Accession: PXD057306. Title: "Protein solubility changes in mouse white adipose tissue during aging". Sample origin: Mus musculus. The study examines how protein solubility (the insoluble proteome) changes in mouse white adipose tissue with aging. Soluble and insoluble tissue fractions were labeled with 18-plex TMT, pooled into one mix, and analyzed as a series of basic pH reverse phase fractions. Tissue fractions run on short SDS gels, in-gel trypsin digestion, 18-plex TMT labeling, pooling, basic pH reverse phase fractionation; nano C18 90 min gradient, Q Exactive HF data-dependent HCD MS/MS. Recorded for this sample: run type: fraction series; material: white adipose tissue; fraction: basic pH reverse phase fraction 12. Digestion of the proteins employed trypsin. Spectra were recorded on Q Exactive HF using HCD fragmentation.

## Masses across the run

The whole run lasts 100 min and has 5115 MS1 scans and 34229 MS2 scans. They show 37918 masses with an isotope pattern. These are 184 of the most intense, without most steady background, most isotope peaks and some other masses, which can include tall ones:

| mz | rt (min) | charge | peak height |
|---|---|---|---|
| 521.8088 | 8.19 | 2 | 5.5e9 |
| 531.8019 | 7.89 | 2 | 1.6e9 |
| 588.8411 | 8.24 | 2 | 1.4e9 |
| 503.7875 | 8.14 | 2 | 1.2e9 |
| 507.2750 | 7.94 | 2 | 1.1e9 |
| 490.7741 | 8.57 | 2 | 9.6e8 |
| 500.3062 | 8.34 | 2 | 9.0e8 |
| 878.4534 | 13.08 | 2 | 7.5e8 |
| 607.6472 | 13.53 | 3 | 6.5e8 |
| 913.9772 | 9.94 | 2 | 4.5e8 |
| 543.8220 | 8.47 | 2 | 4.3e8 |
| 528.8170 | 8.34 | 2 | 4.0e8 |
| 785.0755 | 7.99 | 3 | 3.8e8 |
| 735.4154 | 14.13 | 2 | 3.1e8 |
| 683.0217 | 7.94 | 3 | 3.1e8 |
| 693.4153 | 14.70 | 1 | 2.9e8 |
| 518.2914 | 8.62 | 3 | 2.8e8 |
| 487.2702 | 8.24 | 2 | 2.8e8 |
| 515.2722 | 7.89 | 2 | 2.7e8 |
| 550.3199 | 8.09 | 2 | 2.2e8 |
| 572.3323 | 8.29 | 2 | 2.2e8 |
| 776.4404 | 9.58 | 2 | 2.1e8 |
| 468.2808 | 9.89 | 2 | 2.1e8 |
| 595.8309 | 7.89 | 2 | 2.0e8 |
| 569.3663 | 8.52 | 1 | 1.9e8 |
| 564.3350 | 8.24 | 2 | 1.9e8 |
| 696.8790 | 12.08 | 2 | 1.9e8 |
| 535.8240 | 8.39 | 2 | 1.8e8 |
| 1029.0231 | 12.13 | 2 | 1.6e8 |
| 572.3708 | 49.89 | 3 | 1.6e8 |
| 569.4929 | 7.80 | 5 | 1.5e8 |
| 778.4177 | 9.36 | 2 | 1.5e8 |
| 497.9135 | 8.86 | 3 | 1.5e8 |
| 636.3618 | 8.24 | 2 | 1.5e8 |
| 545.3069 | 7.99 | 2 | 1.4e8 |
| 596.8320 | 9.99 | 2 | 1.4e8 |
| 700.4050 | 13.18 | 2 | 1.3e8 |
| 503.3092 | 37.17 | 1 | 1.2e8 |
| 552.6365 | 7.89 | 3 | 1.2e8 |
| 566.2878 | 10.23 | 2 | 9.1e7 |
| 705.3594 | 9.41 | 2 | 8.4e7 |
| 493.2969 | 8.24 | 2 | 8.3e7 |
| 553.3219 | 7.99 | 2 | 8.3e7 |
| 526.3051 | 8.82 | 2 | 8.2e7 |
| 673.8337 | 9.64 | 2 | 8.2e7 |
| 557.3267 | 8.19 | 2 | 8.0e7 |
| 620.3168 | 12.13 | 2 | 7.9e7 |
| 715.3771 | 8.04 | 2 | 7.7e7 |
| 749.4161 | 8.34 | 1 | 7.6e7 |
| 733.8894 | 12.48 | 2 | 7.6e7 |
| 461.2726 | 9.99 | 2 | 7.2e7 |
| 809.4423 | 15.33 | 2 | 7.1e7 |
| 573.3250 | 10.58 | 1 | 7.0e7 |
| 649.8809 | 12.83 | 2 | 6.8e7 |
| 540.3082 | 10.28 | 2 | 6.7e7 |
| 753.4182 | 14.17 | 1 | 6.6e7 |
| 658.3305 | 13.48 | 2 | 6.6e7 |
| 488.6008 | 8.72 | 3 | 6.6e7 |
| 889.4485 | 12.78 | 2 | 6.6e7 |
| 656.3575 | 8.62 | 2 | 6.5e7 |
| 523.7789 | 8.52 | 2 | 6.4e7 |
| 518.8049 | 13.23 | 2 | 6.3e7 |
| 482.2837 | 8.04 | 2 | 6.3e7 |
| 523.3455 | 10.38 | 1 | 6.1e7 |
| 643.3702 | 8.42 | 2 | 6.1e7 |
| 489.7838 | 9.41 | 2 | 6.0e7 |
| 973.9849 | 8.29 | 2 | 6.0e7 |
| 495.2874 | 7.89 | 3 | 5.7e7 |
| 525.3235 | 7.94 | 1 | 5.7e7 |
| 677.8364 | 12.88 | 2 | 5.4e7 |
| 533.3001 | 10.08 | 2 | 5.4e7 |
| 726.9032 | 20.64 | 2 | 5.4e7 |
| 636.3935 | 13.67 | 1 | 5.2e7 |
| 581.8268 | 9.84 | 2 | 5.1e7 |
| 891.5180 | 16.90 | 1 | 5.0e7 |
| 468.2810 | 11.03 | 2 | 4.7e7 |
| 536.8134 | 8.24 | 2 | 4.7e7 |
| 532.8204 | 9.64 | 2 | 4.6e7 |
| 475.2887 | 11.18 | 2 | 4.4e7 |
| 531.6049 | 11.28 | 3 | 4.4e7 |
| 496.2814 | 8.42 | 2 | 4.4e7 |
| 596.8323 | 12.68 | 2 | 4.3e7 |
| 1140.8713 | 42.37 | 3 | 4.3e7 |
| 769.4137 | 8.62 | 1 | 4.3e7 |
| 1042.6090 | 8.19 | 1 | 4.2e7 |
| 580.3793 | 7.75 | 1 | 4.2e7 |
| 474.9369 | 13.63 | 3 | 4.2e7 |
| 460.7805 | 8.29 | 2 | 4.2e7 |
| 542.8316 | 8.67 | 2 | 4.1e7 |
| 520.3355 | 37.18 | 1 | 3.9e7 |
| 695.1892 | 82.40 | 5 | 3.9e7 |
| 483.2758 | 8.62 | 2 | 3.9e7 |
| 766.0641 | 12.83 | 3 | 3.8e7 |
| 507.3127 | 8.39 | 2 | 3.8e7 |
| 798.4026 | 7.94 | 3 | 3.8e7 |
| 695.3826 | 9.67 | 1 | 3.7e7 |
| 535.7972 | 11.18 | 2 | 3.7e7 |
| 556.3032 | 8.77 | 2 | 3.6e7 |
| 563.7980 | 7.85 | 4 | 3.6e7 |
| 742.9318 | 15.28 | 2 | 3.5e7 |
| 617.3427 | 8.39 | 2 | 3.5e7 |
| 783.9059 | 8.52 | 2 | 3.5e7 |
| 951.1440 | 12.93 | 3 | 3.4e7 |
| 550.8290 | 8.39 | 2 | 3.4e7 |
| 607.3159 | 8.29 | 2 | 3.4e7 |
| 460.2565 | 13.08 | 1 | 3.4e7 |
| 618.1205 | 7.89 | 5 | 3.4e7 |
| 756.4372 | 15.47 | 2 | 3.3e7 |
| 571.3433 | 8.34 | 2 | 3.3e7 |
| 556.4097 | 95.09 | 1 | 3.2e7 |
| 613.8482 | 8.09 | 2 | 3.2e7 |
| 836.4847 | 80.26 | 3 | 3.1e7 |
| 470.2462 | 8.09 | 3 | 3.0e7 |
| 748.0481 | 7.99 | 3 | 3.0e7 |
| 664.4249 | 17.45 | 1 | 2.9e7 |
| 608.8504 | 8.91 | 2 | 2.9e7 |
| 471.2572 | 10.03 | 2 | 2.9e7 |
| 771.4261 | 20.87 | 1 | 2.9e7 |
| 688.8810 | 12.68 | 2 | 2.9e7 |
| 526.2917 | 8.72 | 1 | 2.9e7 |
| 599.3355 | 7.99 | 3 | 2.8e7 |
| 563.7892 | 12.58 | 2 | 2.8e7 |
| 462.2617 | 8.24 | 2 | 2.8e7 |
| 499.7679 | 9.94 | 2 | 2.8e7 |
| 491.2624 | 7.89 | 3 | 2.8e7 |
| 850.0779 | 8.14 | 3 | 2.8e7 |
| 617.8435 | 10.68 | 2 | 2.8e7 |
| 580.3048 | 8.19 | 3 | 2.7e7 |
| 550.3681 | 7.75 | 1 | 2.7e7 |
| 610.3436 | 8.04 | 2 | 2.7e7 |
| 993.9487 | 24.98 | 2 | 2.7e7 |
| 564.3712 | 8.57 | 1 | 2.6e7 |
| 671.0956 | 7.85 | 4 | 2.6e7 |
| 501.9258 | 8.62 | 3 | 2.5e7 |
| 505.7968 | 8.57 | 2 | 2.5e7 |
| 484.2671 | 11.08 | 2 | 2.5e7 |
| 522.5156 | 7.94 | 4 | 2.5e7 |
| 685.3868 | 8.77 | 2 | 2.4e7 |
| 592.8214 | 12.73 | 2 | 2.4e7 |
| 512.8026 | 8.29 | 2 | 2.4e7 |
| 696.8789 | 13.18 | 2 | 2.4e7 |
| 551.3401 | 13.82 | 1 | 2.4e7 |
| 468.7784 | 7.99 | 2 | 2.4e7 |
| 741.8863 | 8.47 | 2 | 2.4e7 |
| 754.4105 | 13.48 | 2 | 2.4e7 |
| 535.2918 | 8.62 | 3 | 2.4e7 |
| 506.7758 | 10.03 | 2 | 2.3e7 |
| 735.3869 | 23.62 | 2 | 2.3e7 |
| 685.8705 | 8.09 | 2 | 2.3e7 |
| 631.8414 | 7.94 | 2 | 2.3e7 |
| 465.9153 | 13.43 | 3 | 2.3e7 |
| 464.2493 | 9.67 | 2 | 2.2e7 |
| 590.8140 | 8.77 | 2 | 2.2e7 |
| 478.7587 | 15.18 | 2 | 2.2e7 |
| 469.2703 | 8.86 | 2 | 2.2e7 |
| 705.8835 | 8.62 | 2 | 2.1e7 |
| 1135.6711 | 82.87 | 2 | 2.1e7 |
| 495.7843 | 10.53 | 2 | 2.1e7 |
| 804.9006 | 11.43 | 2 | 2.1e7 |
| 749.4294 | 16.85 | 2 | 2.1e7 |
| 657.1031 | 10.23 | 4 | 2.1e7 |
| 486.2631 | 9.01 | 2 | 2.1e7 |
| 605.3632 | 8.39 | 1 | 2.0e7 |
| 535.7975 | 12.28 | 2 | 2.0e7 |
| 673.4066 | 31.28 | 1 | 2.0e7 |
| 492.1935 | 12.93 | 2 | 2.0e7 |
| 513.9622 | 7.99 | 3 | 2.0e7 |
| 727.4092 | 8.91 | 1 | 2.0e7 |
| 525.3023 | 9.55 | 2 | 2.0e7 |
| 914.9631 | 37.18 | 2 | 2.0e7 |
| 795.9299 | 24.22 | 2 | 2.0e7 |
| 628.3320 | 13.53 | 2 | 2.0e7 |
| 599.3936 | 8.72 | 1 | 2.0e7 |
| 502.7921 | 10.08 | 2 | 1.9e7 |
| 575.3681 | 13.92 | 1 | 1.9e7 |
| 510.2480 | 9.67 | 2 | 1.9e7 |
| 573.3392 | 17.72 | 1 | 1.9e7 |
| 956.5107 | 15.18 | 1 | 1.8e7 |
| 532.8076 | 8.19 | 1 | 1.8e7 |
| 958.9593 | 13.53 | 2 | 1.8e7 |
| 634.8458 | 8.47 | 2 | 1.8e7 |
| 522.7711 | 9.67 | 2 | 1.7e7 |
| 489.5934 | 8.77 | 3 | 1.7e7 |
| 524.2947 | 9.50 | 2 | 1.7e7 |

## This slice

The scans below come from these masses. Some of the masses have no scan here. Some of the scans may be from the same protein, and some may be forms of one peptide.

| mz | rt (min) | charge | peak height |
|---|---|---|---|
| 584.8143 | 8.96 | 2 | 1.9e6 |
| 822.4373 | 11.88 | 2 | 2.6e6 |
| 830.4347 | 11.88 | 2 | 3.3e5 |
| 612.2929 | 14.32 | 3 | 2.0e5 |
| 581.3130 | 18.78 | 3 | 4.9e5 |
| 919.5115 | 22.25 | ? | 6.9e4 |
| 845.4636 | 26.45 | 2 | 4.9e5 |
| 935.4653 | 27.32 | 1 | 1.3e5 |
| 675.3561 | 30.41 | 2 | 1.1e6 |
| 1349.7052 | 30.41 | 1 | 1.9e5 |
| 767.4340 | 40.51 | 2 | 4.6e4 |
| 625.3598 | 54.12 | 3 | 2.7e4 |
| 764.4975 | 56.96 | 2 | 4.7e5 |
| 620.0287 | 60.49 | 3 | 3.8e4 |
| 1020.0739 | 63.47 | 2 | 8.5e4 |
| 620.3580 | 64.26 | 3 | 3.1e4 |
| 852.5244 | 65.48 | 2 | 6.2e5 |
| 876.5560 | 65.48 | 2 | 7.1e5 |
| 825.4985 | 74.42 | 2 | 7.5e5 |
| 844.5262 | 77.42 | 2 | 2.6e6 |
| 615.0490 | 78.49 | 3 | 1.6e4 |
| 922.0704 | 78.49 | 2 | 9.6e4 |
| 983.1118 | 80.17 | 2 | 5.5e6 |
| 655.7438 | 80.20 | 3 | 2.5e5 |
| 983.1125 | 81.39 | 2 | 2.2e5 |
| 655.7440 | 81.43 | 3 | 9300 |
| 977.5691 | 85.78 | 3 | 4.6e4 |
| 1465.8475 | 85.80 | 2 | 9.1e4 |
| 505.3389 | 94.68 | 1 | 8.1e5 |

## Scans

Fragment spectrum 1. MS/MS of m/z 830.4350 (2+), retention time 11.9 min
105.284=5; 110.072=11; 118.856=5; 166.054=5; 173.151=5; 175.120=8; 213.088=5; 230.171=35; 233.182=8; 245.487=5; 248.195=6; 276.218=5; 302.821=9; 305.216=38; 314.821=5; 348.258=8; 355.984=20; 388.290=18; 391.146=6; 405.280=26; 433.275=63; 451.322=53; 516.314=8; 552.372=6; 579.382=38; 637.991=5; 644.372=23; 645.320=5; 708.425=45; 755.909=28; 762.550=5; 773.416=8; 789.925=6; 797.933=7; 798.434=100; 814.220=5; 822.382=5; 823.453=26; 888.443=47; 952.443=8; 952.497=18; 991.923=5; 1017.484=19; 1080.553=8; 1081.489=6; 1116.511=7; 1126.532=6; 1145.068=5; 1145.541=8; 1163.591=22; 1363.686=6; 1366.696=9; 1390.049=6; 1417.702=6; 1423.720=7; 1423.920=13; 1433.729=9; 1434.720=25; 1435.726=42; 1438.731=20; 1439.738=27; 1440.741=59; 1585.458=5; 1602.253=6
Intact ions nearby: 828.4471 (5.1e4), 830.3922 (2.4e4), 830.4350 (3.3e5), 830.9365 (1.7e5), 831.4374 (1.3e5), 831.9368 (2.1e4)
Ion assignments:
* 305.216 = cleaved tag
* 405.280 = a1+
* 433.275 = b1+
* 451.322 = y1+
* 516.314 = b2-CH4SO+
* 579.382 = y2+
* 644.372 = b3-CH4SO+
* 708.425 = y3+
* 773.416 = b4-CH4SO+
* 798.434 = p-CH4SO++
* 823.453 = y4+
* 888.443 = b5-CH4SO+
* 952.443 = b5+
* 952.497 = y5+
* 1017.484 = b6-CH4SO+
* 1080.553 = y6+
* 1081.489 = b6+
* 1145.541 = b7-CH4SO+
* 1163.591 = y7-CH4SO+
Matches:
* [TMTpro]-QM[Oxidation]QEDEQK[TMTpro] | secure
Source protein: Paralemmin-1 (Palm, Q9Z0P4)

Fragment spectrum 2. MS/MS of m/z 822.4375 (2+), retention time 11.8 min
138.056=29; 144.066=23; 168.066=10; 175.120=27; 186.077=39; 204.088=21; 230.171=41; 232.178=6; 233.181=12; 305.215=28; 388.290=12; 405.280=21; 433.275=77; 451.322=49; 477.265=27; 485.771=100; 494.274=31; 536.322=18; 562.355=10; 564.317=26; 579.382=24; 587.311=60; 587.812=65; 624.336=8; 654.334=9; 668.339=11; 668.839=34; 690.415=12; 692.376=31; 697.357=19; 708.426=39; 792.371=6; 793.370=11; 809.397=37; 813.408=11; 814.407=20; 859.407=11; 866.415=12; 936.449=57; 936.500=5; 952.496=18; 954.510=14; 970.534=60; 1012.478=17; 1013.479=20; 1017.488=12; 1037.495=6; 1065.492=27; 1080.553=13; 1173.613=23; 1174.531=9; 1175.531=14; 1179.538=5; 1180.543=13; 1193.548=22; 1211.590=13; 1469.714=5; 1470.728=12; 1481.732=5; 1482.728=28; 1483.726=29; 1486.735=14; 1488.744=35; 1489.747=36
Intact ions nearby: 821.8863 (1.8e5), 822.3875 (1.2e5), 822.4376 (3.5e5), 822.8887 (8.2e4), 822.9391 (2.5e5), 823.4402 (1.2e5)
Relative to scan 1, the neutral mass is about 15.99 Da lighter. Shared peaks include that scan's b1+, y1+, y2+, y3+, y5+ and y6+. Shifted by that mass: scan 1's b5+ to 936.449, b6+ to 1065.492.
Ion assignments:
* 305.215 = cleaved tag
* 405.280 = a1+
* 433.275 = b1+
* 451.322 = y1+
* 536.322 = a2+
* 562.355 = y2-NH3+
* 564.317 = b2+
* 579.382 = y2+
* 690.415 = y3-H2O+
* 692.376 = b3+
* 708.426 = y3+
* 936.449 = b5+
* 952.496 = y5+
* 1037.495 = a6+
* 1065.492 = b6+
* 1080.553 = y6+
* 1175.531 = b7-H2O+
* 1193.548 = b7+
* 1211.590 = y7+
Matches:
* [TMTpro]-QMQEDEQK[TMTpro] | secure
Source protein: Paralemmin-1 (Palm, Q9Z0P4)

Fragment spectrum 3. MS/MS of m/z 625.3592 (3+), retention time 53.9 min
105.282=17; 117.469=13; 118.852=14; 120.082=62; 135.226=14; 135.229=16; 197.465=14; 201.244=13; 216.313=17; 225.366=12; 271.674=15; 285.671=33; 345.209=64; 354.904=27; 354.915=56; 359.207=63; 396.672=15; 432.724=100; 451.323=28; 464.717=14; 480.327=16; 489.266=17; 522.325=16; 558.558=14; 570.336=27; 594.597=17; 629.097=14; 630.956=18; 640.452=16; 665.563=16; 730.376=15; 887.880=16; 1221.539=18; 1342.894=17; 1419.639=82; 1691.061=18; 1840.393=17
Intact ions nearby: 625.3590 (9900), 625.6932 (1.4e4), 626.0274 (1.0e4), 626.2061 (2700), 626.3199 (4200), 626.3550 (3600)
Ion assignments:
* 120.082 = imm(F)
* 285.671 = b3++
* 359.207 = b4++
* 432.724 = b5++
* 451.323 = y1+
* 489.266 = b6++
* 570.336 = b3+
Matches:
* [TMTpro]-HGAFM[Oxidation]LAFDLK[TMTpro] | secure
Source protein: Alpha-1-acid glycoprotein 1 (Orm1, Q60590) (or a close relative)

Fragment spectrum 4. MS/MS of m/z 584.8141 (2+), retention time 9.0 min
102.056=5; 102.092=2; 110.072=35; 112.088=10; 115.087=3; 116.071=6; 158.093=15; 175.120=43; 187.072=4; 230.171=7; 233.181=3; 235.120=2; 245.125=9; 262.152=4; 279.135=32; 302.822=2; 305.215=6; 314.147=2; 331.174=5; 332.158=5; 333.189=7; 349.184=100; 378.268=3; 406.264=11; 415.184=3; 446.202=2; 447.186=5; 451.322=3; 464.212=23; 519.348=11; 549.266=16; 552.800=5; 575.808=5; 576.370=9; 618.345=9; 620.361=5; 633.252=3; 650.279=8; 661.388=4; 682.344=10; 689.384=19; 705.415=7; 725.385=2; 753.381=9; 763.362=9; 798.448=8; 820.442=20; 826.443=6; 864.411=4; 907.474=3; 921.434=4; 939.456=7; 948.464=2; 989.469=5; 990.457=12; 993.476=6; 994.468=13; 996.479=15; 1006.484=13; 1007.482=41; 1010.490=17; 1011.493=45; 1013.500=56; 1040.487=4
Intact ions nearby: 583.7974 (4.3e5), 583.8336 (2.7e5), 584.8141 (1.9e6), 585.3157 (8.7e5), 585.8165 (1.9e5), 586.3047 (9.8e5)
Ion assignments:
* 102.056 = imm(E)
* 112.088 = imm(R-NH3)
* 158.093 = y1-NH3+
* 175.120 = y1+
* 245.125 = y2-NH3+
* 262.152 = y2+
* 305.215 = cleaved tag
* 331.174 = y3-H2O+
* 332.158 = y3-NH3+
* 349.184 = y3+
* 378.268 = a1+
* 406.264 = b1+
* 415.184 = internal-LGED
* 446.202 = y4-H2O+
* 447.186 = y4-NH3+
* 464.212 = y4+
* 519.348 = b2+
* 575.808 = p-H2O++
* 576.370 = b3+
* 633.252 = y6-NH3+
* 650.279 = y6+
* 705.415 = b4+
* 763.362 = y7+
* 820.442 = b5+
* 907.474 = b6+
Matches:
* [TMTpro]-TLGEDSSR | secure
Source protein: NK13 (Serpinb6b, O08804)

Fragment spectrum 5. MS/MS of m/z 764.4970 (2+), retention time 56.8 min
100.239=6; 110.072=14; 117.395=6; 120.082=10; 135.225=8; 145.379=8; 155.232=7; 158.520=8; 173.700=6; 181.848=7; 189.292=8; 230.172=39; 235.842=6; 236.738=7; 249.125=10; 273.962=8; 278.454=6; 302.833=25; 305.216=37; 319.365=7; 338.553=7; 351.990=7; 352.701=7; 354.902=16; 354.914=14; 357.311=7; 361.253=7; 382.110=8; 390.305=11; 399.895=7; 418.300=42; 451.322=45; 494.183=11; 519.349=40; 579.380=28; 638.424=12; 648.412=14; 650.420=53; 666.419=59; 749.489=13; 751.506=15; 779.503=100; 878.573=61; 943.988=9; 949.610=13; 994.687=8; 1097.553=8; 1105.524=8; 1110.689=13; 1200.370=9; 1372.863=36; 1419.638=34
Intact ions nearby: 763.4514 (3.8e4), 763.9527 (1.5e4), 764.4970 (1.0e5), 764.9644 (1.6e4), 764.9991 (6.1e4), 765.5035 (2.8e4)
Ion assignments:
* 120.082 = imm(F)
* 249.125 = internal-TF
* 305.216 = cleaved tag
* 390.305 = a1+
* 418.300 = b1+
* 451.322 = y1+
* 519.349 = b2+
* 579.380 = y2+
* 638.424 = a3+
* 648.412 = b3-H2O+
* 650.420 = y3+
* 666.419 = b3+
* 749.489 = y4+
* 751.506 = a4+
* 779.503 = b4+
* 878.573 = b5+
* 949.610 = b6+
* 1110.689 = y7+
Matches:
* [TMTpro]-LTFLVAQK[TMTpro] | secure
Source protein: Acetyl-CoA carboxylase 1 (Acaca, Q5SWU9)

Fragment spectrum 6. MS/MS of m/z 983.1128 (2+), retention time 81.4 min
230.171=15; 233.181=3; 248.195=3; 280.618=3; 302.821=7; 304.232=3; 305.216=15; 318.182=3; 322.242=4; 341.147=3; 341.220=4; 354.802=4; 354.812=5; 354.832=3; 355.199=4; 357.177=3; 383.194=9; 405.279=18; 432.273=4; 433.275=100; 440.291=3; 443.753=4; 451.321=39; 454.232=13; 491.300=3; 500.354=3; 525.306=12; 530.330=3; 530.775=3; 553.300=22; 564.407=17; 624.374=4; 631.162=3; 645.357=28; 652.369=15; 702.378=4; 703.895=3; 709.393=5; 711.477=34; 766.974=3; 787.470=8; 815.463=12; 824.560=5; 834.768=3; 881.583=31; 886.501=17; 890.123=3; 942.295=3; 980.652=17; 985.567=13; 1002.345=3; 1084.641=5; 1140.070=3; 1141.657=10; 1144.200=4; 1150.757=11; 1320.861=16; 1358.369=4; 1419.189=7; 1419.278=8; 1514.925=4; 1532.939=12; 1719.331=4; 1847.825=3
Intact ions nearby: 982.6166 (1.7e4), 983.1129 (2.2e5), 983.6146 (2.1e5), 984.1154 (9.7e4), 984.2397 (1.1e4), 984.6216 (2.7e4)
Ion assignments:
* 305.216 = cleaved tag
* 318.182 = internal-GIF
* 341.220 = internal-GIAV
* 357.177 = internal-DGIA
* 383.194 = internal-PDGI
* 405.279 = a1+
* 433.275 = b1+
* 451.321 = y1+
* 454.232 = internal-PDGIA
* 530.330 = b2+
* 553.300 = internal-PDGIAV
* 564.407 = y2+
* 645.357 = b3+
* 702.378 = b4+
* 711.477 = y3+
* 766.974 = y12++
* 787.470 = a5+
* 815.463 = b5+
* 824.560 = y4+
* 881.583 = y5+
* 886.501 = b6+
* 980.652 = y6+
* 985.567 = b7+
* 1084.641 = b8+
* 1141.657 = b9+
* 1150.757 = y8+
* 1320.861 = y10+
* 1514.925 = y12-H2O+
* 1532.939 = y12+
Matches:
* [TMTpro]-QPDGIAVVGIFLK[TMTpro] | secure
Source protein: Carbonic anhydrase 3 (Ca3, P16015)

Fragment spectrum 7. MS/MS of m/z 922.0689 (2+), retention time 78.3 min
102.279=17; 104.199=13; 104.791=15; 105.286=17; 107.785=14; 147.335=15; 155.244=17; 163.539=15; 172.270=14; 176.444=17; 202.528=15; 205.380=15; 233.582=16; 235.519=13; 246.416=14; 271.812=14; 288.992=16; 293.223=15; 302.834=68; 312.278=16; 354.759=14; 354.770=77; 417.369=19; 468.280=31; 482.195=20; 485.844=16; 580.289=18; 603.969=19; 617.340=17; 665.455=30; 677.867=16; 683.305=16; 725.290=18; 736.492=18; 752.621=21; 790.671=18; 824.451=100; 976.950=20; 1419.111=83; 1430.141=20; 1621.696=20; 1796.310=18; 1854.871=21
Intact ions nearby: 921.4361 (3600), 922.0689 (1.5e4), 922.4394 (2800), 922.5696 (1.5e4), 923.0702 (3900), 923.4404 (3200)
Ion assignments:
* 468.280 = b1+
* 665.455 = y3+
* 736.492 = y4+
* 824.451 = b4+
Matches:
* [TMTpro]-YIQDIVAATLK[TMTpro] | probable
Source protein: Aldehyde oxidase 1 (Aox1, O54754)

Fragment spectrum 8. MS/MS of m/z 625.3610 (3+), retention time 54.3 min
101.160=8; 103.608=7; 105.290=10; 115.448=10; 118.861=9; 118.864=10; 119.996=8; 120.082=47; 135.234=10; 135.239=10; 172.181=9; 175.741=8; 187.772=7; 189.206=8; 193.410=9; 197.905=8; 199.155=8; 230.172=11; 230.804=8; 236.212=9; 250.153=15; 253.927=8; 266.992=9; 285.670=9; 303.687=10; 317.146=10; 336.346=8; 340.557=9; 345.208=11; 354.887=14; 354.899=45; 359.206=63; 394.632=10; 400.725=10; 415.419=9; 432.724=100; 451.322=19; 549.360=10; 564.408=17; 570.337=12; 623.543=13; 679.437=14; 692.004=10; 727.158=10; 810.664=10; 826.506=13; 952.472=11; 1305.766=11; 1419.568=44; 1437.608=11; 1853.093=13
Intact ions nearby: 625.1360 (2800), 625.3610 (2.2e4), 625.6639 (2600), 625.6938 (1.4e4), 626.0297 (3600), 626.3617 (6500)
The same precursor as scan 3 and at about the same time. Recurring here: that scan's b3+, b3++, b4++, b5++ and y1+.
Ion assignments:
* 120.082 = imm(F)
* 250.153 = b2++
* 285.670 = b3++
* 359.206 = b4++
* 432.724 = b5++
* 451.322 = y1+
* 564.408 = y2+
* 570.337 = b3+
* 679.437 = y3+
* 826.506 = y4+
Matches:
* [TMTpro]-HGAFM[Oxidation]LAFDLK[TMTpro] | secure
Source protein: Alpha-1-acid glycoprotein 1 (Orm1, Q60590) (or a close relative)

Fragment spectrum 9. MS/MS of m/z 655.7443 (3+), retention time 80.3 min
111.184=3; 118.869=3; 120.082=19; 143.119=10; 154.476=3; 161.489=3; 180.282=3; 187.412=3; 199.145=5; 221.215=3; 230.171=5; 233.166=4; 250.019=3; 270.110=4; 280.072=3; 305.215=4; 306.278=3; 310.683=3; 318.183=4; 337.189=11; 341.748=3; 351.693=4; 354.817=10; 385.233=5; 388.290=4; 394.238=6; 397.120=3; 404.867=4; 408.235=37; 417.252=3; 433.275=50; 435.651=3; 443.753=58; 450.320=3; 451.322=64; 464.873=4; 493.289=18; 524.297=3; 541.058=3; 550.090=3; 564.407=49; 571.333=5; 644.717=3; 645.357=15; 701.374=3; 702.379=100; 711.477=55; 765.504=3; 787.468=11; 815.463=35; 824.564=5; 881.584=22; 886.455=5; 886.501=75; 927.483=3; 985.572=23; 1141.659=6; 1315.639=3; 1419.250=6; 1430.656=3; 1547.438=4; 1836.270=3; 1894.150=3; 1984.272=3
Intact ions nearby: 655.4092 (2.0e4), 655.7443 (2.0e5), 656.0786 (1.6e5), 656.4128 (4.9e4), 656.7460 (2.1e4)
The same neutral mass as scan 6, in a different charge state. Shared peaks include scan 6's b6+, b7+, b9+, y1+, y2+, y3+, y4+ and y5+.
Ion assignments:
* 120.082 = imm(F)
* 199.145 = internal-VV
* 270.110 = internal-PDG
* 305.215 = cleaved tag
* 318.183 = internal-GIF
* 417.252 = internal-VGIF
* 433.275 = b1+
* 451.322 = y1+
* 564.407 = y2+
* 645.357 = b3+
* 702.379 = b4+
* 711.477 = y3+
* 787.468 = a5+
* 815.463 = b5+
* 824.564 = y4+
* 881.584 = y5+
* 886.501 = b6+
* 985.572 = b7+
* 1141.659 = b9+
Matches:
* [TMTpro]-QPDGIAVVGIFLK[TMTpro] | secure
Source protein: Carbonic anhydrase 3 (Ca3, P16015)

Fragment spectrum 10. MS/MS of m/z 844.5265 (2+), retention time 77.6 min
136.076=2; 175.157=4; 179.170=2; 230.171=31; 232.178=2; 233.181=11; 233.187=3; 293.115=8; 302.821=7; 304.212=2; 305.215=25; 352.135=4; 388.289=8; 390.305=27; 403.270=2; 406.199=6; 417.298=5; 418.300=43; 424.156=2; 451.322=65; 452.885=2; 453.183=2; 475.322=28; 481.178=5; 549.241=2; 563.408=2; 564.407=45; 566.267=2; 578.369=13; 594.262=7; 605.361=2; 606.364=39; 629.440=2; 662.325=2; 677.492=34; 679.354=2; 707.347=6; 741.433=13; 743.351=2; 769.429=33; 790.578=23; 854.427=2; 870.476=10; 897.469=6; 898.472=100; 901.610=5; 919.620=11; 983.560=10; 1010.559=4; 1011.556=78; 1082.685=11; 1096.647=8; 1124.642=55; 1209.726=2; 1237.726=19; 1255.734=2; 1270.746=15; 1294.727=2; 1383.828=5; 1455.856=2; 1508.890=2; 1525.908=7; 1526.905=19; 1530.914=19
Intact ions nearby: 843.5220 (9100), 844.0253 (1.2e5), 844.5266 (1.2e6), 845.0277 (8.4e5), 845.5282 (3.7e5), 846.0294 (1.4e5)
Ion assignments:
* 136.076 = imm(Y)
* 293.115 = internal-YE
* 305.215 = cleaved tag
* 352.135 = internal-GMY
* 390.305 = a1+
* 406.199 = internal-YEL
* 418.300 = b1+
* 424.156 = internal-MYE
* 451.322 = y1+
* 475.322 = b2+
* 481.178 = internal-GMYE
* 564.407 = y2+
* 578.369 = a3+
* 606.364 = b3+
* 677.492 = y3+
* 741.433 = a4+
* 769.429 = b4+
* 790.578 = y4+
* 870.476 = a5+
* 898.472 = b5+
* 901.610 = y5-H2O+
* 919.620 = y5+
* 983.560 = a6+
* 1011.556 = b6+
* 1082.685 = y6+
* 1096.647 = a7+
* 1124.642 = b7+
* 1209.726 = a8+
* 1237.726 = b8+
* 1270.746 = y8+
Matches:
* [TMTpro]-LGMYELLLK[TMTpro] | secure
Source protein: Inter alpha-trypsin inhibitor, heavy chain 4 (Itih4, A6X935)

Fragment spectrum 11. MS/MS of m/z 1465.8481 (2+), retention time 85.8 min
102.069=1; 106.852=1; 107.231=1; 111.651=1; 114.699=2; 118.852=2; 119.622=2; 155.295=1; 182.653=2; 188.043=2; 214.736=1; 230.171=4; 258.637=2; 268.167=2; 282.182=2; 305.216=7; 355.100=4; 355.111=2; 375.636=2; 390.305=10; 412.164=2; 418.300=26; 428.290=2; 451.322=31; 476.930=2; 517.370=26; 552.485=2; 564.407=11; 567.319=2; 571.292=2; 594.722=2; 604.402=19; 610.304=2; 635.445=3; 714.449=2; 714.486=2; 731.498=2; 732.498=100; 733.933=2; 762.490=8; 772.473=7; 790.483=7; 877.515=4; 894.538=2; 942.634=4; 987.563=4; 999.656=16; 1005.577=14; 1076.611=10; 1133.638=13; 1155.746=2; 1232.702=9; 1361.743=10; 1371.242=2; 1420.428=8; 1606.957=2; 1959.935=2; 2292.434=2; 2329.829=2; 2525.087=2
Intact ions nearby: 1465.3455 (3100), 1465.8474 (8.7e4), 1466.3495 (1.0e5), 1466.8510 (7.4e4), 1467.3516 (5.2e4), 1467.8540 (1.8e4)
Ion assignments:
* 268.167 = internal-GPI
* 282.182 = internal-IPA
* 305.216 = cleaved tag
* 390.305 = a1+
* 418.300 = b1+
* 451.322 = y1+
* 517.370 = b2+
* 564.407 = y2+
* 571.292 = internal-PSVMGV
* 604.402 = b3+
* 635.445 = y3+
* 714.486 = y4-H2O+
* 732.498 = y4+
* 762.490 = a4+
* 772.473 = b4-H2O+
* 790.483 = b4+
* 877.515 = b5+
* 942.634 = y6+
* 987.563 = b6-H2O+
* 999.656 = y7+
* 1005.577 = b6+
* 1076.611 = b7+
* 1133.638 = b8+
* 1155.746 = y9+
* 1232.702 = b9+
* 1361.743 = b10+
Matches:
* [TMTpro]-IVSWSQAGVEPSVMGVGPIPAIK[TMTpro] | secure
Source protein: Acetyl-CoA acetyltransferase, cytosolic (Acat2, Q8CAY6)

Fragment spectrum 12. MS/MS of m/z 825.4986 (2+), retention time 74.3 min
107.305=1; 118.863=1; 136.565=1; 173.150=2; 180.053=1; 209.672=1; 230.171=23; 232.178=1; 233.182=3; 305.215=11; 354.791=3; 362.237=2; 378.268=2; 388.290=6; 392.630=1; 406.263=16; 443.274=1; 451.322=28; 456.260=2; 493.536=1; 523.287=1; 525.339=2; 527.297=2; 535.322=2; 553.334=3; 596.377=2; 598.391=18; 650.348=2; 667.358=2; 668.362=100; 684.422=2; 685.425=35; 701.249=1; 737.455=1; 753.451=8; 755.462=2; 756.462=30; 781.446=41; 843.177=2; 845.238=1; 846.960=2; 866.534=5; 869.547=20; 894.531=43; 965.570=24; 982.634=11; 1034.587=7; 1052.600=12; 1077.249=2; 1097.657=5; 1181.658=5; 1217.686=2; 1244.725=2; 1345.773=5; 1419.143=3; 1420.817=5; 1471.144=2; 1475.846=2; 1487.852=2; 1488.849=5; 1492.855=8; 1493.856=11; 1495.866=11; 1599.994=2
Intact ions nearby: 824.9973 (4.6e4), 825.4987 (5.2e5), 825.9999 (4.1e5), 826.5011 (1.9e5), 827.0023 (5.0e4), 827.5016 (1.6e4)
Ion assignments:
* 305.215 = cleaved tag
* 378.268 = a1+
* 406.263 = b1+
* 451.322 = y1+
* 525.339 = a2+
* 535.322 = b2-H2O+
* 553.334 = b2+
* 598.391 = y2+
* 650.348 = b3-H2O+
* 668.362 = b3+
* 685.425 = y3+
* 753.451 = a4+
* 756.462 = y4+
* 781.446 = b4+
* 866.534 = a5+
* 869.547 = y5+
* 894.531 = b5+
* 965.570 = b6+
* 982.634 = y6+
* 1034.587 = b7-H2O+
* 1052.600 = b7+
* 1097.657 = y7+
* 1181.658 = b8-H2O+
* 1244.725 = y8+
Matches:
* [TMTpro]-TFDILASFK[TMTpro] | secure
Source protein: NK13 (Serpinb6b, O08804)

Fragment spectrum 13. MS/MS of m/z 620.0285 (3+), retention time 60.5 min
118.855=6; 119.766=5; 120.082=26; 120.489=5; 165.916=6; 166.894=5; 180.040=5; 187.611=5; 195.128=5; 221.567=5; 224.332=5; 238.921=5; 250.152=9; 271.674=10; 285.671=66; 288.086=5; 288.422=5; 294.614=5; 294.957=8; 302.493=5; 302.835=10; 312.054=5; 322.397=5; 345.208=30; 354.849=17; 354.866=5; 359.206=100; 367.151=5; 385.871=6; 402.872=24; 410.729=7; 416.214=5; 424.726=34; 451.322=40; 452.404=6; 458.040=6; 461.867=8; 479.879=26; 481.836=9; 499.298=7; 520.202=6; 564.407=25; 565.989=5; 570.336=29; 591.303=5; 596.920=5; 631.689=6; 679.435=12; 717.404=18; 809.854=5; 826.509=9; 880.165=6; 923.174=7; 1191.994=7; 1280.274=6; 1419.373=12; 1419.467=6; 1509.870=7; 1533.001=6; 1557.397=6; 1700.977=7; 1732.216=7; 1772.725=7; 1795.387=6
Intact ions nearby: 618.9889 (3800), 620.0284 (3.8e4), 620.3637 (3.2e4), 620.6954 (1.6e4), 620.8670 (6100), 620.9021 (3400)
Against scan 3, the neutral mass is about 15.99 Da lighter. Shared peaks include that scan's b3+, b3++, b4++ and y1+. Moved by the same mass, divided by the ion's charge: that scan's b5++ to 424.726.
Ion assignments:
* 120.082 = imm(F)
* 250.152 = b2++
* 285.671 = b3++
* 359.206 = b4++
* 424.726 = b5++
* 451.322 = y1+
* 499.298 = b2+
* 564.407 = y2+
* 570.336 = b3+
* 679.435 = y3+
* 717.404 = b4+
* 826.509 = y4+
Matches:
* [TMTpro]-HGAFMLAFDLK[TMTpro] | secure
Source protein: Alpha-1-acid glycoprotein 1 (Orm1, Q60590) (or a close relative)

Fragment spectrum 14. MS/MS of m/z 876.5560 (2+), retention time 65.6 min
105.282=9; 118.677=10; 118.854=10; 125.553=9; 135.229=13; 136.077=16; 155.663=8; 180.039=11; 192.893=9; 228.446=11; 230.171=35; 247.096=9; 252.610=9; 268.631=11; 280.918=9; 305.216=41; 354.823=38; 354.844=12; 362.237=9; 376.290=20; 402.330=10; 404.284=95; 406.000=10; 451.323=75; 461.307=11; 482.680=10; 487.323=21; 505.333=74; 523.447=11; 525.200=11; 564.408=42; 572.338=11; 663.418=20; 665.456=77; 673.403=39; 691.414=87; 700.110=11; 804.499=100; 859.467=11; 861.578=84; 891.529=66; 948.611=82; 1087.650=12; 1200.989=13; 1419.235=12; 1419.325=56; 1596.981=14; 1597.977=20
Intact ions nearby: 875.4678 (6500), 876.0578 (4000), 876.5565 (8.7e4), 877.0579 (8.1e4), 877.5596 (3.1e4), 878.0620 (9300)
Ion assignments:
* 305.216 = cleaved tag
* 376.290 = a1+
* 404.284 = b1+
* 451.323 = y1+
* 487.323 = b2-H2O+
* 505.333 = b2+
* 564.408 = y2+
* 663.418 = a3+
* 665.456 = y3+
* 673.403 = b3-H2O+
* 691.414 = b3+
* 804.499 = b4+
* 861.578 = y5+
* 891.529 = b5+
* 948.611 = y6+
* 1087.650 = b7+
Matches:
* [TMTpro]-VTWISPVTLK[TMTpro] | secure
Source protein: Aldehyde oxidase 1 (Aox1, O54754)

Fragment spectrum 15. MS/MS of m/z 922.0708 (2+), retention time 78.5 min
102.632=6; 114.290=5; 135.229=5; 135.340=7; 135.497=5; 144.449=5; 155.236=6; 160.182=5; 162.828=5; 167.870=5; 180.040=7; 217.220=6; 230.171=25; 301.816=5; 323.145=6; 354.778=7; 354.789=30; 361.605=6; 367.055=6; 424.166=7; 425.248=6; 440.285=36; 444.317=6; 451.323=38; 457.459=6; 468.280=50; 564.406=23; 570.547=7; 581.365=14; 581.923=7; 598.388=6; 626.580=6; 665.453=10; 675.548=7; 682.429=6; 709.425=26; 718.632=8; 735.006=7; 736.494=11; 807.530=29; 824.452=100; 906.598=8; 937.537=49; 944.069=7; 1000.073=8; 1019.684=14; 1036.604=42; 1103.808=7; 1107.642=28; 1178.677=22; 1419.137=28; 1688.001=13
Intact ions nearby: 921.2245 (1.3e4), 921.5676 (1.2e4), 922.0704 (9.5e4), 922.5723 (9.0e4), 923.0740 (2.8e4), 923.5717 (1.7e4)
Same precursor as scan 7 and at about the same time. The peaks in common include that scan's b1+, b4+, y3+ and y4+.
Ion assignments:
* 440.285 = a1+
* 451.323 = y1+
* 468.280 = b1+
* 564.406 = y2+
* 581.365 = b2+
* 665.453 = y3+
* 709.425 = b3+
* 736.494 = y4+
* 807.530 = y5+
* 824.452 = b4+
* 906.598 = y6+
* 937.537 = b5+
* 1019.684 = y7+
* 1036.604 = b6+
* 1107.642 = b7+
* 1178.677 = b8+
Matches:
* [TMTpro]-YIQDIVAATLK[TMTpro] | secure
Source protein: Aldehyde oxidase 1 (Aox1, O54754)

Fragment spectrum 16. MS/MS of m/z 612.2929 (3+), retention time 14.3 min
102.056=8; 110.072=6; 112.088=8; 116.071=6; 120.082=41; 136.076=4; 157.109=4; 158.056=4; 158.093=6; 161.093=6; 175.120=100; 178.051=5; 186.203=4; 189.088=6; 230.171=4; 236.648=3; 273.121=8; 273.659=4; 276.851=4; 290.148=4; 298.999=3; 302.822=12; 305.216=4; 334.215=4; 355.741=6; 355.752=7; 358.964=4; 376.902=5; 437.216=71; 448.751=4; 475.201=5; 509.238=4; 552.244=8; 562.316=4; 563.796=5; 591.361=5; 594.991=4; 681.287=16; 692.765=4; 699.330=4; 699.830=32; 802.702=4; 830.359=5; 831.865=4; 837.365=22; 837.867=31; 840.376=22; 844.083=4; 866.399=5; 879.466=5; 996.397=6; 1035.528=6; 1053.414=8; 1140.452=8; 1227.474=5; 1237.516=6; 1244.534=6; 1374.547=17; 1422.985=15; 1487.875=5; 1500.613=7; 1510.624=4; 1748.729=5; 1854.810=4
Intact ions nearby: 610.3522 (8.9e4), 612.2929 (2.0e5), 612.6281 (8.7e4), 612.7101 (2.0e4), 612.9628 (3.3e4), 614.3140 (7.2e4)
Ion assignments:
* 102.056 = imm(E)
* 112.088 = imm(R-NH3)
* 120.082 = imm(F)
* 157.109 = y1-H2O+
* 158.093 = y1-NH3+
* 175.120 = y1+
* 273.121 = y2-NH3+
* 290.148 = y2+
* 305.216 = cleaved tag
* 437.216 = y3+
* 448.751 = b6++
* 552.244 = y4+
* 591.361 = b2-NH3+
* 681.287 = y5+
* 699.830 = b10++
* 879.466 = b6-NH3+
* 996.397 = y8+
* 1053.414 = y9+
* 1140.452 = y10+
* 1227.474 = y11+
* 1374.547 = y12+
Matches:
* [TMTpro]-RFSSGGEEEDFDR | secure
Source protein: Actin-binding LIM protein 3 (Ablim3, Q69ZX8)

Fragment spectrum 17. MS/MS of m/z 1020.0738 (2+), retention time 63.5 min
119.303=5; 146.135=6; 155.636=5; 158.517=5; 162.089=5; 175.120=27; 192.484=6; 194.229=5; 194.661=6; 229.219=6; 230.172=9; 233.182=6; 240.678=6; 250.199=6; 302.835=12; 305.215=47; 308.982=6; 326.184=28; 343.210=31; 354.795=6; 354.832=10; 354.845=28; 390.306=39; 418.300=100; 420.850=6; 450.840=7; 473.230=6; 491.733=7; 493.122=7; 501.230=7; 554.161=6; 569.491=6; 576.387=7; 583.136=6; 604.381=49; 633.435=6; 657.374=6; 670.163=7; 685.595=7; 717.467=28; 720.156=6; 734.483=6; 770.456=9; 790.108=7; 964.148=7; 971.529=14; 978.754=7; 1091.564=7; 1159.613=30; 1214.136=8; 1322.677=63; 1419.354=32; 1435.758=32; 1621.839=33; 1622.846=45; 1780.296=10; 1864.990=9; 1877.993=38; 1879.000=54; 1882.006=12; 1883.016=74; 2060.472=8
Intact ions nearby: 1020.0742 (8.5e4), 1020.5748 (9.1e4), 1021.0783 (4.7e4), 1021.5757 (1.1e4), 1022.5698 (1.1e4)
Ion assignments:
* 175.120 = y1+
* 305.215 = cleaved tag
* 326.184 = y3-NH3+
* 343.210 = y3+
* 390.306 = a1+
* 418.300 = b1+
* 576.387 = a2+
* 604.381 = b2+
* 657.374 = y7+
* 717.467 = b3+
* 770.456 = y8+
* 971.529 = y10+
* 1159.613 = y12+
* 1322.677 = y13+
* 1435.758 = y14+
* 1621.839 = y15+
* 1622.846 = y15+ isotope
Matches:
* [TMTpro]-LWIYSTSNLASGVPAR | secure
Source protein: Immunoglobulin kappa variable 4-57-1 (Igkv4-57-1, A0A075B5M4)

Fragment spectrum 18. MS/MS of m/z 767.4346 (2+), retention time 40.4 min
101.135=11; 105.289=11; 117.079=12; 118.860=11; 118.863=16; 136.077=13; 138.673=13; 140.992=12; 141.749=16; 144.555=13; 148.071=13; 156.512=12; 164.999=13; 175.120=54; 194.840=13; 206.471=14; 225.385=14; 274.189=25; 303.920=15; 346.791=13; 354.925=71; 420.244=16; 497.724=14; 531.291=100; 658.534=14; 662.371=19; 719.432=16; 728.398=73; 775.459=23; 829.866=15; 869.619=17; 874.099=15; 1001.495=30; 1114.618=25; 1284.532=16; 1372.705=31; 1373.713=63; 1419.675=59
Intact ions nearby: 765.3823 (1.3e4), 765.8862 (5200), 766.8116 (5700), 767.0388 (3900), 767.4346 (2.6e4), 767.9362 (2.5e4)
Ion assignments:
* 175.120 = y1+
* 274.189 = y2+
* 420.244 = b1+
* 531.291 = y4+
* 662.371 = b3+
* 775.459 = b4+
* 1114.618 = y9+
Matches:
* [TMTpro]-DELLLDQEVR | secure
Source protein: 2'-5'-oligoadenylate synthase-like protein 2 (Oasl2, Q9Z2F2)

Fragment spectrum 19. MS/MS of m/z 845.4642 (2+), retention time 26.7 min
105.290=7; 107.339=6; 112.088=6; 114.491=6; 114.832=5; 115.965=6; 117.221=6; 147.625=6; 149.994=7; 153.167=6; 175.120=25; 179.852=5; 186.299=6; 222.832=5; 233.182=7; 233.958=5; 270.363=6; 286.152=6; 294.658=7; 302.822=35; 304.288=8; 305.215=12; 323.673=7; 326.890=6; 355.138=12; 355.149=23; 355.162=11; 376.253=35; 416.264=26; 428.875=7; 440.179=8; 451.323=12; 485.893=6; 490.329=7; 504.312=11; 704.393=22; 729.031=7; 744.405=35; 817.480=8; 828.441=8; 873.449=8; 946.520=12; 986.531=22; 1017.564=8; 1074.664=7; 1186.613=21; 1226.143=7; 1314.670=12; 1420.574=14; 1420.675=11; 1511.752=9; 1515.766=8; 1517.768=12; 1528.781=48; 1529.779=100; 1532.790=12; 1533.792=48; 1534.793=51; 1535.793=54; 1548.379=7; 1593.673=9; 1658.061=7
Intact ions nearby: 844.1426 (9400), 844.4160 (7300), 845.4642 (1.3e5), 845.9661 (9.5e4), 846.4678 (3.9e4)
Ion assignments:
* 112.088 = imm(R-NH3)
* 175.120 = y1+
* 286.152 = y2-NH3+
* 305.215 = cleaved tag
* 376.253 = b1+
* 416.264 = y3+
* 504.312 = b2+
* 704.393 = b4+
* 744.405 = y6+
* 817.480 = b5+
* 873.449 = y7+
* 946.520 = b6+
* 986.531 = y8+
* 1017.564 = b7+
* 1186.613 = y10+
* 1314.670 = y11+
Matches:
* [TMTpro]-AQAELEAQELQR | secure
Source protein: Plectin (Plec, Q9QXS1)

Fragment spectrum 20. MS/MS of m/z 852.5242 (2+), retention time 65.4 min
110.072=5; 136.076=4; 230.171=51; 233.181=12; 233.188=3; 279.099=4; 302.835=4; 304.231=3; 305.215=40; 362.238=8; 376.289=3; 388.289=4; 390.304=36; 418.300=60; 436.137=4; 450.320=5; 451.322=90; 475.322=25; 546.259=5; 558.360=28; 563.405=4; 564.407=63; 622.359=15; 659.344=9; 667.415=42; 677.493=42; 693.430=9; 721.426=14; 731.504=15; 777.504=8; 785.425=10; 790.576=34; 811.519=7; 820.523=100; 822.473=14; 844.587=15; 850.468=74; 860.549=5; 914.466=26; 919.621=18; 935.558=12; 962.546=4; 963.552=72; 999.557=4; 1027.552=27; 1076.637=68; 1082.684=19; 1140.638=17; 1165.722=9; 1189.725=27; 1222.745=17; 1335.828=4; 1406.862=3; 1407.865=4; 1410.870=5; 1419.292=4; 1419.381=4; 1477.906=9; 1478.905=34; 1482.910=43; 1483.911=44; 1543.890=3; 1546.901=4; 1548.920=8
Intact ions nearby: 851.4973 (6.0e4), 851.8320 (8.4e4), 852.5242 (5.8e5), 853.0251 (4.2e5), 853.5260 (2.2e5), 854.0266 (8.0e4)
Relative to scan 10, the neutral mass is about 16.00 Da heavier. The peaks in common include scan 10's b1+, b2+, y1+, y2+, y3+, y4+, y5+ and y6+. Moved by the same mass: that scan's b3+ to 622.359, b4+ to 785.425, b5+ to 914.466, b6+ to 1027.552, b7+ to 1140.638.
Ion assignments:
* 136.076 = imm(Y)
* 305.215 = cleaved tag
* 390.304 = a1+
* 418.300 = b1+
* 451.322 = y1+
* 475.322 = b2+
* 558.360 = b3-CH4SO+
* 564.407 = y2+
* 622.359 = b3+
* 677.493 = y3+
* 721.426 = b4-CH4SO+
* 785.425 = b4+
* 790.576 = y4+
* 820.523 = p-CH4SO++
* 850.468 = b5-CH4SO+
* 914.466 = b5+
* 919.621 = y5+
* 963.552 = b6-CH4SO+
* 999.557 = a6+
* 1027.552 = b6+
* 1076.637 = b7-CH4SO+
* 1082.684 = y6+
* 1140.638 = b7+
* 1165.722 = y7-CH4SO+
* 1189.725 = b8-CH4SO+
* 1222.745 = y8-CH4SO+
Matches:
* [TMTpro]-LGM[Oxidation]YELLLK[TMTpro] | secure
Source protein: Inter alpha-trypsin inhibitor, heavy chain 4 (Itih4, A6X935)

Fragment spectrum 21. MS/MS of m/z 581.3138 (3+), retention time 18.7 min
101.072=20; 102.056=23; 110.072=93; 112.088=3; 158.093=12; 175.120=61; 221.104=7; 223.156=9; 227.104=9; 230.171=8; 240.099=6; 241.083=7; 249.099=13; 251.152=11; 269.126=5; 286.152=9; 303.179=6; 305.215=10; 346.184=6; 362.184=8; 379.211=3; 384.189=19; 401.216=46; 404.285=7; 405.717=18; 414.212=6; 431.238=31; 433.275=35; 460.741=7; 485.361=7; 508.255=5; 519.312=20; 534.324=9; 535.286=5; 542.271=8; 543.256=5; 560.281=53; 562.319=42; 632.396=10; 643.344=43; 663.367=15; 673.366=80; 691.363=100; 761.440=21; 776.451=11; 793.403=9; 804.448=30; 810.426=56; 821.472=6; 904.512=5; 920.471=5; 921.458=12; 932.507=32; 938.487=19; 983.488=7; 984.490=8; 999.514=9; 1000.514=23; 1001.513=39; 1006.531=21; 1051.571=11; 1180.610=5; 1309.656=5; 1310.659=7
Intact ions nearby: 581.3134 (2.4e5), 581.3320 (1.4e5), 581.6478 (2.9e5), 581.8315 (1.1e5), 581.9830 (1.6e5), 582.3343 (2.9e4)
Ion assignments:
* 101.072 = imm(Q)
* 102.056 = imm(E)
* 110.072 = imm(H)
* 112.088 = imm(R-NH3)
* 158.093 = y1-NH3+
* 175.120 = y1+
* 223.156 = internal-HL-CO
* 251.152 = internal-HL
* 286.152 = y2-NH3+
* 303.179 = y2+
* 305.215 = cleaved tag
* 379.211 = internal-LQH
* 405.717 = y6++
* 414.212 = y3-NH3+
* 431.238 = y3+
* 433.275 = b1+
* 460.741 = y7-H2O++
* 508.255 = internal-ELQH
* 534.324 = a2+
* 535.286 = b6++
* 542.271 = y4-H2O+
* 543.256 = y4-NH3+
* 560.281 = y4+
* 562.319 = b2+
* 663.367 = a3+
* 673.366 = y5+
* 691.363 = b3+
* 776.451 = a4+
* 793.403 = y6-NH3+
* 804.448 = b4+
* 810.426 = y6+
* 904.512 = a5+
* 920.471 = y7-H2O+
* 921.458 = y7-NH3+
* 932.507 = b5+
* 938.487 = y7+
* 1051.571 = y8+
* 1180.610 = y9+
* 1309.656 = y10+
* 1310.659 = y10+ isotope
Matches:
* [TMTpro]-QEELQHLEQQR | secure
Source protein: Plectin (Plec, Q9QXS1)

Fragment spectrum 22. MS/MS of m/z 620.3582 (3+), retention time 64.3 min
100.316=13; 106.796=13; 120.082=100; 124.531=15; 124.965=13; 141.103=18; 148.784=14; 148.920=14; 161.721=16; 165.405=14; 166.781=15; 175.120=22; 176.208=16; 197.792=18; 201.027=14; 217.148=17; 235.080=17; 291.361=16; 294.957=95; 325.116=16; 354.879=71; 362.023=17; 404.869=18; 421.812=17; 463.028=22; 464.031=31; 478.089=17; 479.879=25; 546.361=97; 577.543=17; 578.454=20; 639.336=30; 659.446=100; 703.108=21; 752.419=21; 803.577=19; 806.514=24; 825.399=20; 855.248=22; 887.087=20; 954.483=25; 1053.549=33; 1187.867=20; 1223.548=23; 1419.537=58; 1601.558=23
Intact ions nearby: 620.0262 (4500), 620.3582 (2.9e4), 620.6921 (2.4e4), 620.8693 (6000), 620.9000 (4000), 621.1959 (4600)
Ion assignments:
* 120.082 = imm(F)
* 175.120 = y1+
* 546.361 = b2+
* 639.336 = y5+
* 659.446 = b3+
* 752.419 = y6+
* 806.514 = b4+
* 954.483 = y8+
* 1053.549 = y9+
Matches:
* [TMTpro]-LQLFVSDIVNNHR | secure
Source protein: unspecific monooxygenase (Cyp2j9, Q9CRQ9)

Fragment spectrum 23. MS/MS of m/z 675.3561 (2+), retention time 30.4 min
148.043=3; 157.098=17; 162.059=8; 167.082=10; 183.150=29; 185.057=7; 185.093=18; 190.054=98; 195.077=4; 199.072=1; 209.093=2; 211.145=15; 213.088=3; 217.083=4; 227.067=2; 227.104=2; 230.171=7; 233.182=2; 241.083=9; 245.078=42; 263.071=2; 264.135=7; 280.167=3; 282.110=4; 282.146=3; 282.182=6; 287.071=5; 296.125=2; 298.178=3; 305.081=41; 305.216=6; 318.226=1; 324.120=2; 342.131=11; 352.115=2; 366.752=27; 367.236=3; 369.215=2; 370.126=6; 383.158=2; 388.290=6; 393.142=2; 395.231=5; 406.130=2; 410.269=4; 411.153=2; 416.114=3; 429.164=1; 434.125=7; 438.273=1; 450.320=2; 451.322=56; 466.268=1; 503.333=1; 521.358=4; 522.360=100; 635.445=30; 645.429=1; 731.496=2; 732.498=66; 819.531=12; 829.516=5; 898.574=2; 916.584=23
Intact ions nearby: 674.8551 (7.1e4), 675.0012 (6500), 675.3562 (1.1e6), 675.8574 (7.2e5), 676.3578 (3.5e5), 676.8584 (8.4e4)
Ion assignments:
* 157.098 = internal-PS-CO
* 162.059 = a1+
* 167.082 = internal-PS-H2O
* 183.150 = internal-PL-CO
* 185.093 = internal-PS
* 190.054 = b1+
* 209.093 = internal-EP-H2O
* 211.145 = internal-PL
* 217.083 = internal-DE-CO
* 227.067 = internal-DE-H2O
* 227.104 = internal-EP
* 241.083 = b2-CH4SO+
* 245.078 = internal-DE
* 264.135 = internal-PSP-H2O
* 280.167 = internal-SPL-H2O
* 282.146 = internal-PSP
* 282.182 = internal-PLA
* 287.071 = b2-H2O+
* 298.178 = internal-SPL
* 305.081 = b2+
* 305.216 = cleaved tag
* 324.120 = internal-DEP-H2O
* 342.131 = internal-DEP
* 366.752 = y4++
* 369.215 = internal-SPLA
* 370.126 = b3-CH4SO+
* 395.231 = internal-PSPL
* 406.130 = a3+
* 410.269 = y5++
* 416.114 = b3-H2O+
* 429.164 = internal-DEPS
* 434.125 = b3+
* 451.322 = y1+
* 466.268 = internal-PSPLA
* 522.360 = y2+
* 635.445 = y3+
* 732.498 = y4+
* 819.531 = y5+
* 898.574 = y6-H2O+
* 916.584 = y6+
Matches:
* [Acetyl]-M[Oxidation]DEPSPLAK[TMTpro] | secure
Source protein: Acetyl-CoA carboxylase 1 (Acaca, Q5SWU9)

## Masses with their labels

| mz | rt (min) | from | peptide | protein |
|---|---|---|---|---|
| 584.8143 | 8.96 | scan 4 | [TMTpro]-TLGEDSSR | Serpinb6b |
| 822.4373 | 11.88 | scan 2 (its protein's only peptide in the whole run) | [TMTpro]-QMQEDEQK[TMTpro] | Palm (rests on one peptide) |
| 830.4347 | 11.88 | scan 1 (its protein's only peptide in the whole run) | [TMTpro]-QM[Oxidation]QEDEQK[TMTpro] | Palm (rests on one peptide) |
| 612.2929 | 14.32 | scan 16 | [TMTpro]-RFSSGGEEEDFDR | Ablim3 |
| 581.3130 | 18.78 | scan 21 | [TMTpro]-QEELQHLEQQR | Plec |
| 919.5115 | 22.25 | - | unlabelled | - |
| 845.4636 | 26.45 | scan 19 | [TMTpro]-AQAELEAQELQR | Plec |
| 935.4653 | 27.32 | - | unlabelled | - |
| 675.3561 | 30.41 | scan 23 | [Acetyl]-M[Oxidation]DEPSPLAK[TMTpro] | Acaca |
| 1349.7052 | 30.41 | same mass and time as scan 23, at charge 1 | [Acetyl]-M[Oxidation]DEPSPLAK[TMTpro] | Acaca |
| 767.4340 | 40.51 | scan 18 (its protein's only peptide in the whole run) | [TMTpro]-DELLLDQEVR | Oasl2 (rests on one peptide) |
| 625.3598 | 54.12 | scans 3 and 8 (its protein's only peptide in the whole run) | [TMTpro]-HGAFM[Oxidation]LAFDLK[TMTpro] | Orm1 (or a close relative) (rests on one peptide) |
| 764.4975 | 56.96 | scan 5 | [TMTpro]-LTFLVAQK[TMTpro] | Acaca |
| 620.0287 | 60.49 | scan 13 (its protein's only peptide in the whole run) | [TMTpro]-HGAFMLAFDLK[TMTpro] | Orm1 (or a close relative) (rests on one peptide) |
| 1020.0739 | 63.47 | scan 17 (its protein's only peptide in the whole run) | [TMTpro]-LWIYSTSNLASGVPAR | Igkv4-57-1 (rests on one peptide) |
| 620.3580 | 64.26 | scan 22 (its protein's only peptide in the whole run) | [TMTpro]-LQLFVSDIVNNHR | Cyp2j9 (rests on one peptide) |
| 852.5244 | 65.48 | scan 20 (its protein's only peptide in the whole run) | [TMTpro]-LGM[Oxidation]YELLLK[TMTpro] | Itih4 (rests on one peptide) |
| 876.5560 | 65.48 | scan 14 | [TMTpro]-VTWISPVTLK[TMTpro] | Aox1 |
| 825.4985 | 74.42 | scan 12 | [TMTpro]-TFDILASFK[TMTpro] | Serpinb6b |
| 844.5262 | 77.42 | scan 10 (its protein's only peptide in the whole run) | [TMTpro]-LGMYELLLK[TMTpro] | Itih4 (rests on one peptide) |
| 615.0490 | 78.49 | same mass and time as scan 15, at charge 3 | [TMTpro]-YIQDIVAATLK[TMTpro] | Aox1 |
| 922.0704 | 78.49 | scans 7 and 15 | [TMTpro]-YIQDIVAATLK[TMTpro] | Aox1 |
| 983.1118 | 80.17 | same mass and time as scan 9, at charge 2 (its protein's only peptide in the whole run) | [TMTpro]-QPDGIAVVGIFLK[TMTpro] | Ca3 (rests on one peptide) |
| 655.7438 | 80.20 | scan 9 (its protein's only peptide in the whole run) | [TMTpro]-QPDGIAVVGIFLK[TMTpro] | Ca3 (rests on one peptide) |
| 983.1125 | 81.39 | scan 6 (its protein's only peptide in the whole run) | [TMTpro]-QPDGIAVVGIFLK[TMTpro] | Ca3 (rests on one peptide) |
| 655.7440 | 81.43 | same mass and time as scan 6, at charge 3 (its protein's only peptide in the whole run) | [TMTpro]-QPDGIAVVGIFLK[TMTpro] | Ca3 (rests on one peptide) |
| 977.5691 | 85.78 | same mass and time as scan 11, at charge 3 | [TMTpro]-IVSWSQAGVEPSVMGVGPIPAIK[TMTpro] | Acat2 |
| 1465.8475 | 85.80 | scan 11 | [TMTpro]-IVSWSQAGVEPSVMGVGPIPAIK[TMTpro] | Acat2 |
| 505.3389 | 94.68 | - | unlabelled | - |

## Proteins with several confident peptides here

- Scans 4 and 12: 2 peptides of NK13 (Serpinb6b, O08804). These scans cover residues 18-25 and 101-109 of its 377 residues.
- Scans 5 and 23: 2 peptides of Acetyl-CoA carboxylase 1 (Acaca, Q5SWU9). These scans cover residues 1-9 and 1326-1333 of its 2345 residues.
- Scans 7, 14 and 15: 2 peptides of Aldehyde oxidase 1 (Aox1, O54754). These scans cover residues 240-249 and 775-785 of its 1333 residues.
- Scans 19 and 21: 2 peptides of Plectin (Plec, Q9QXS1). These scans cover residues 1529-1540 and 2715-2725 of its 4691 residues.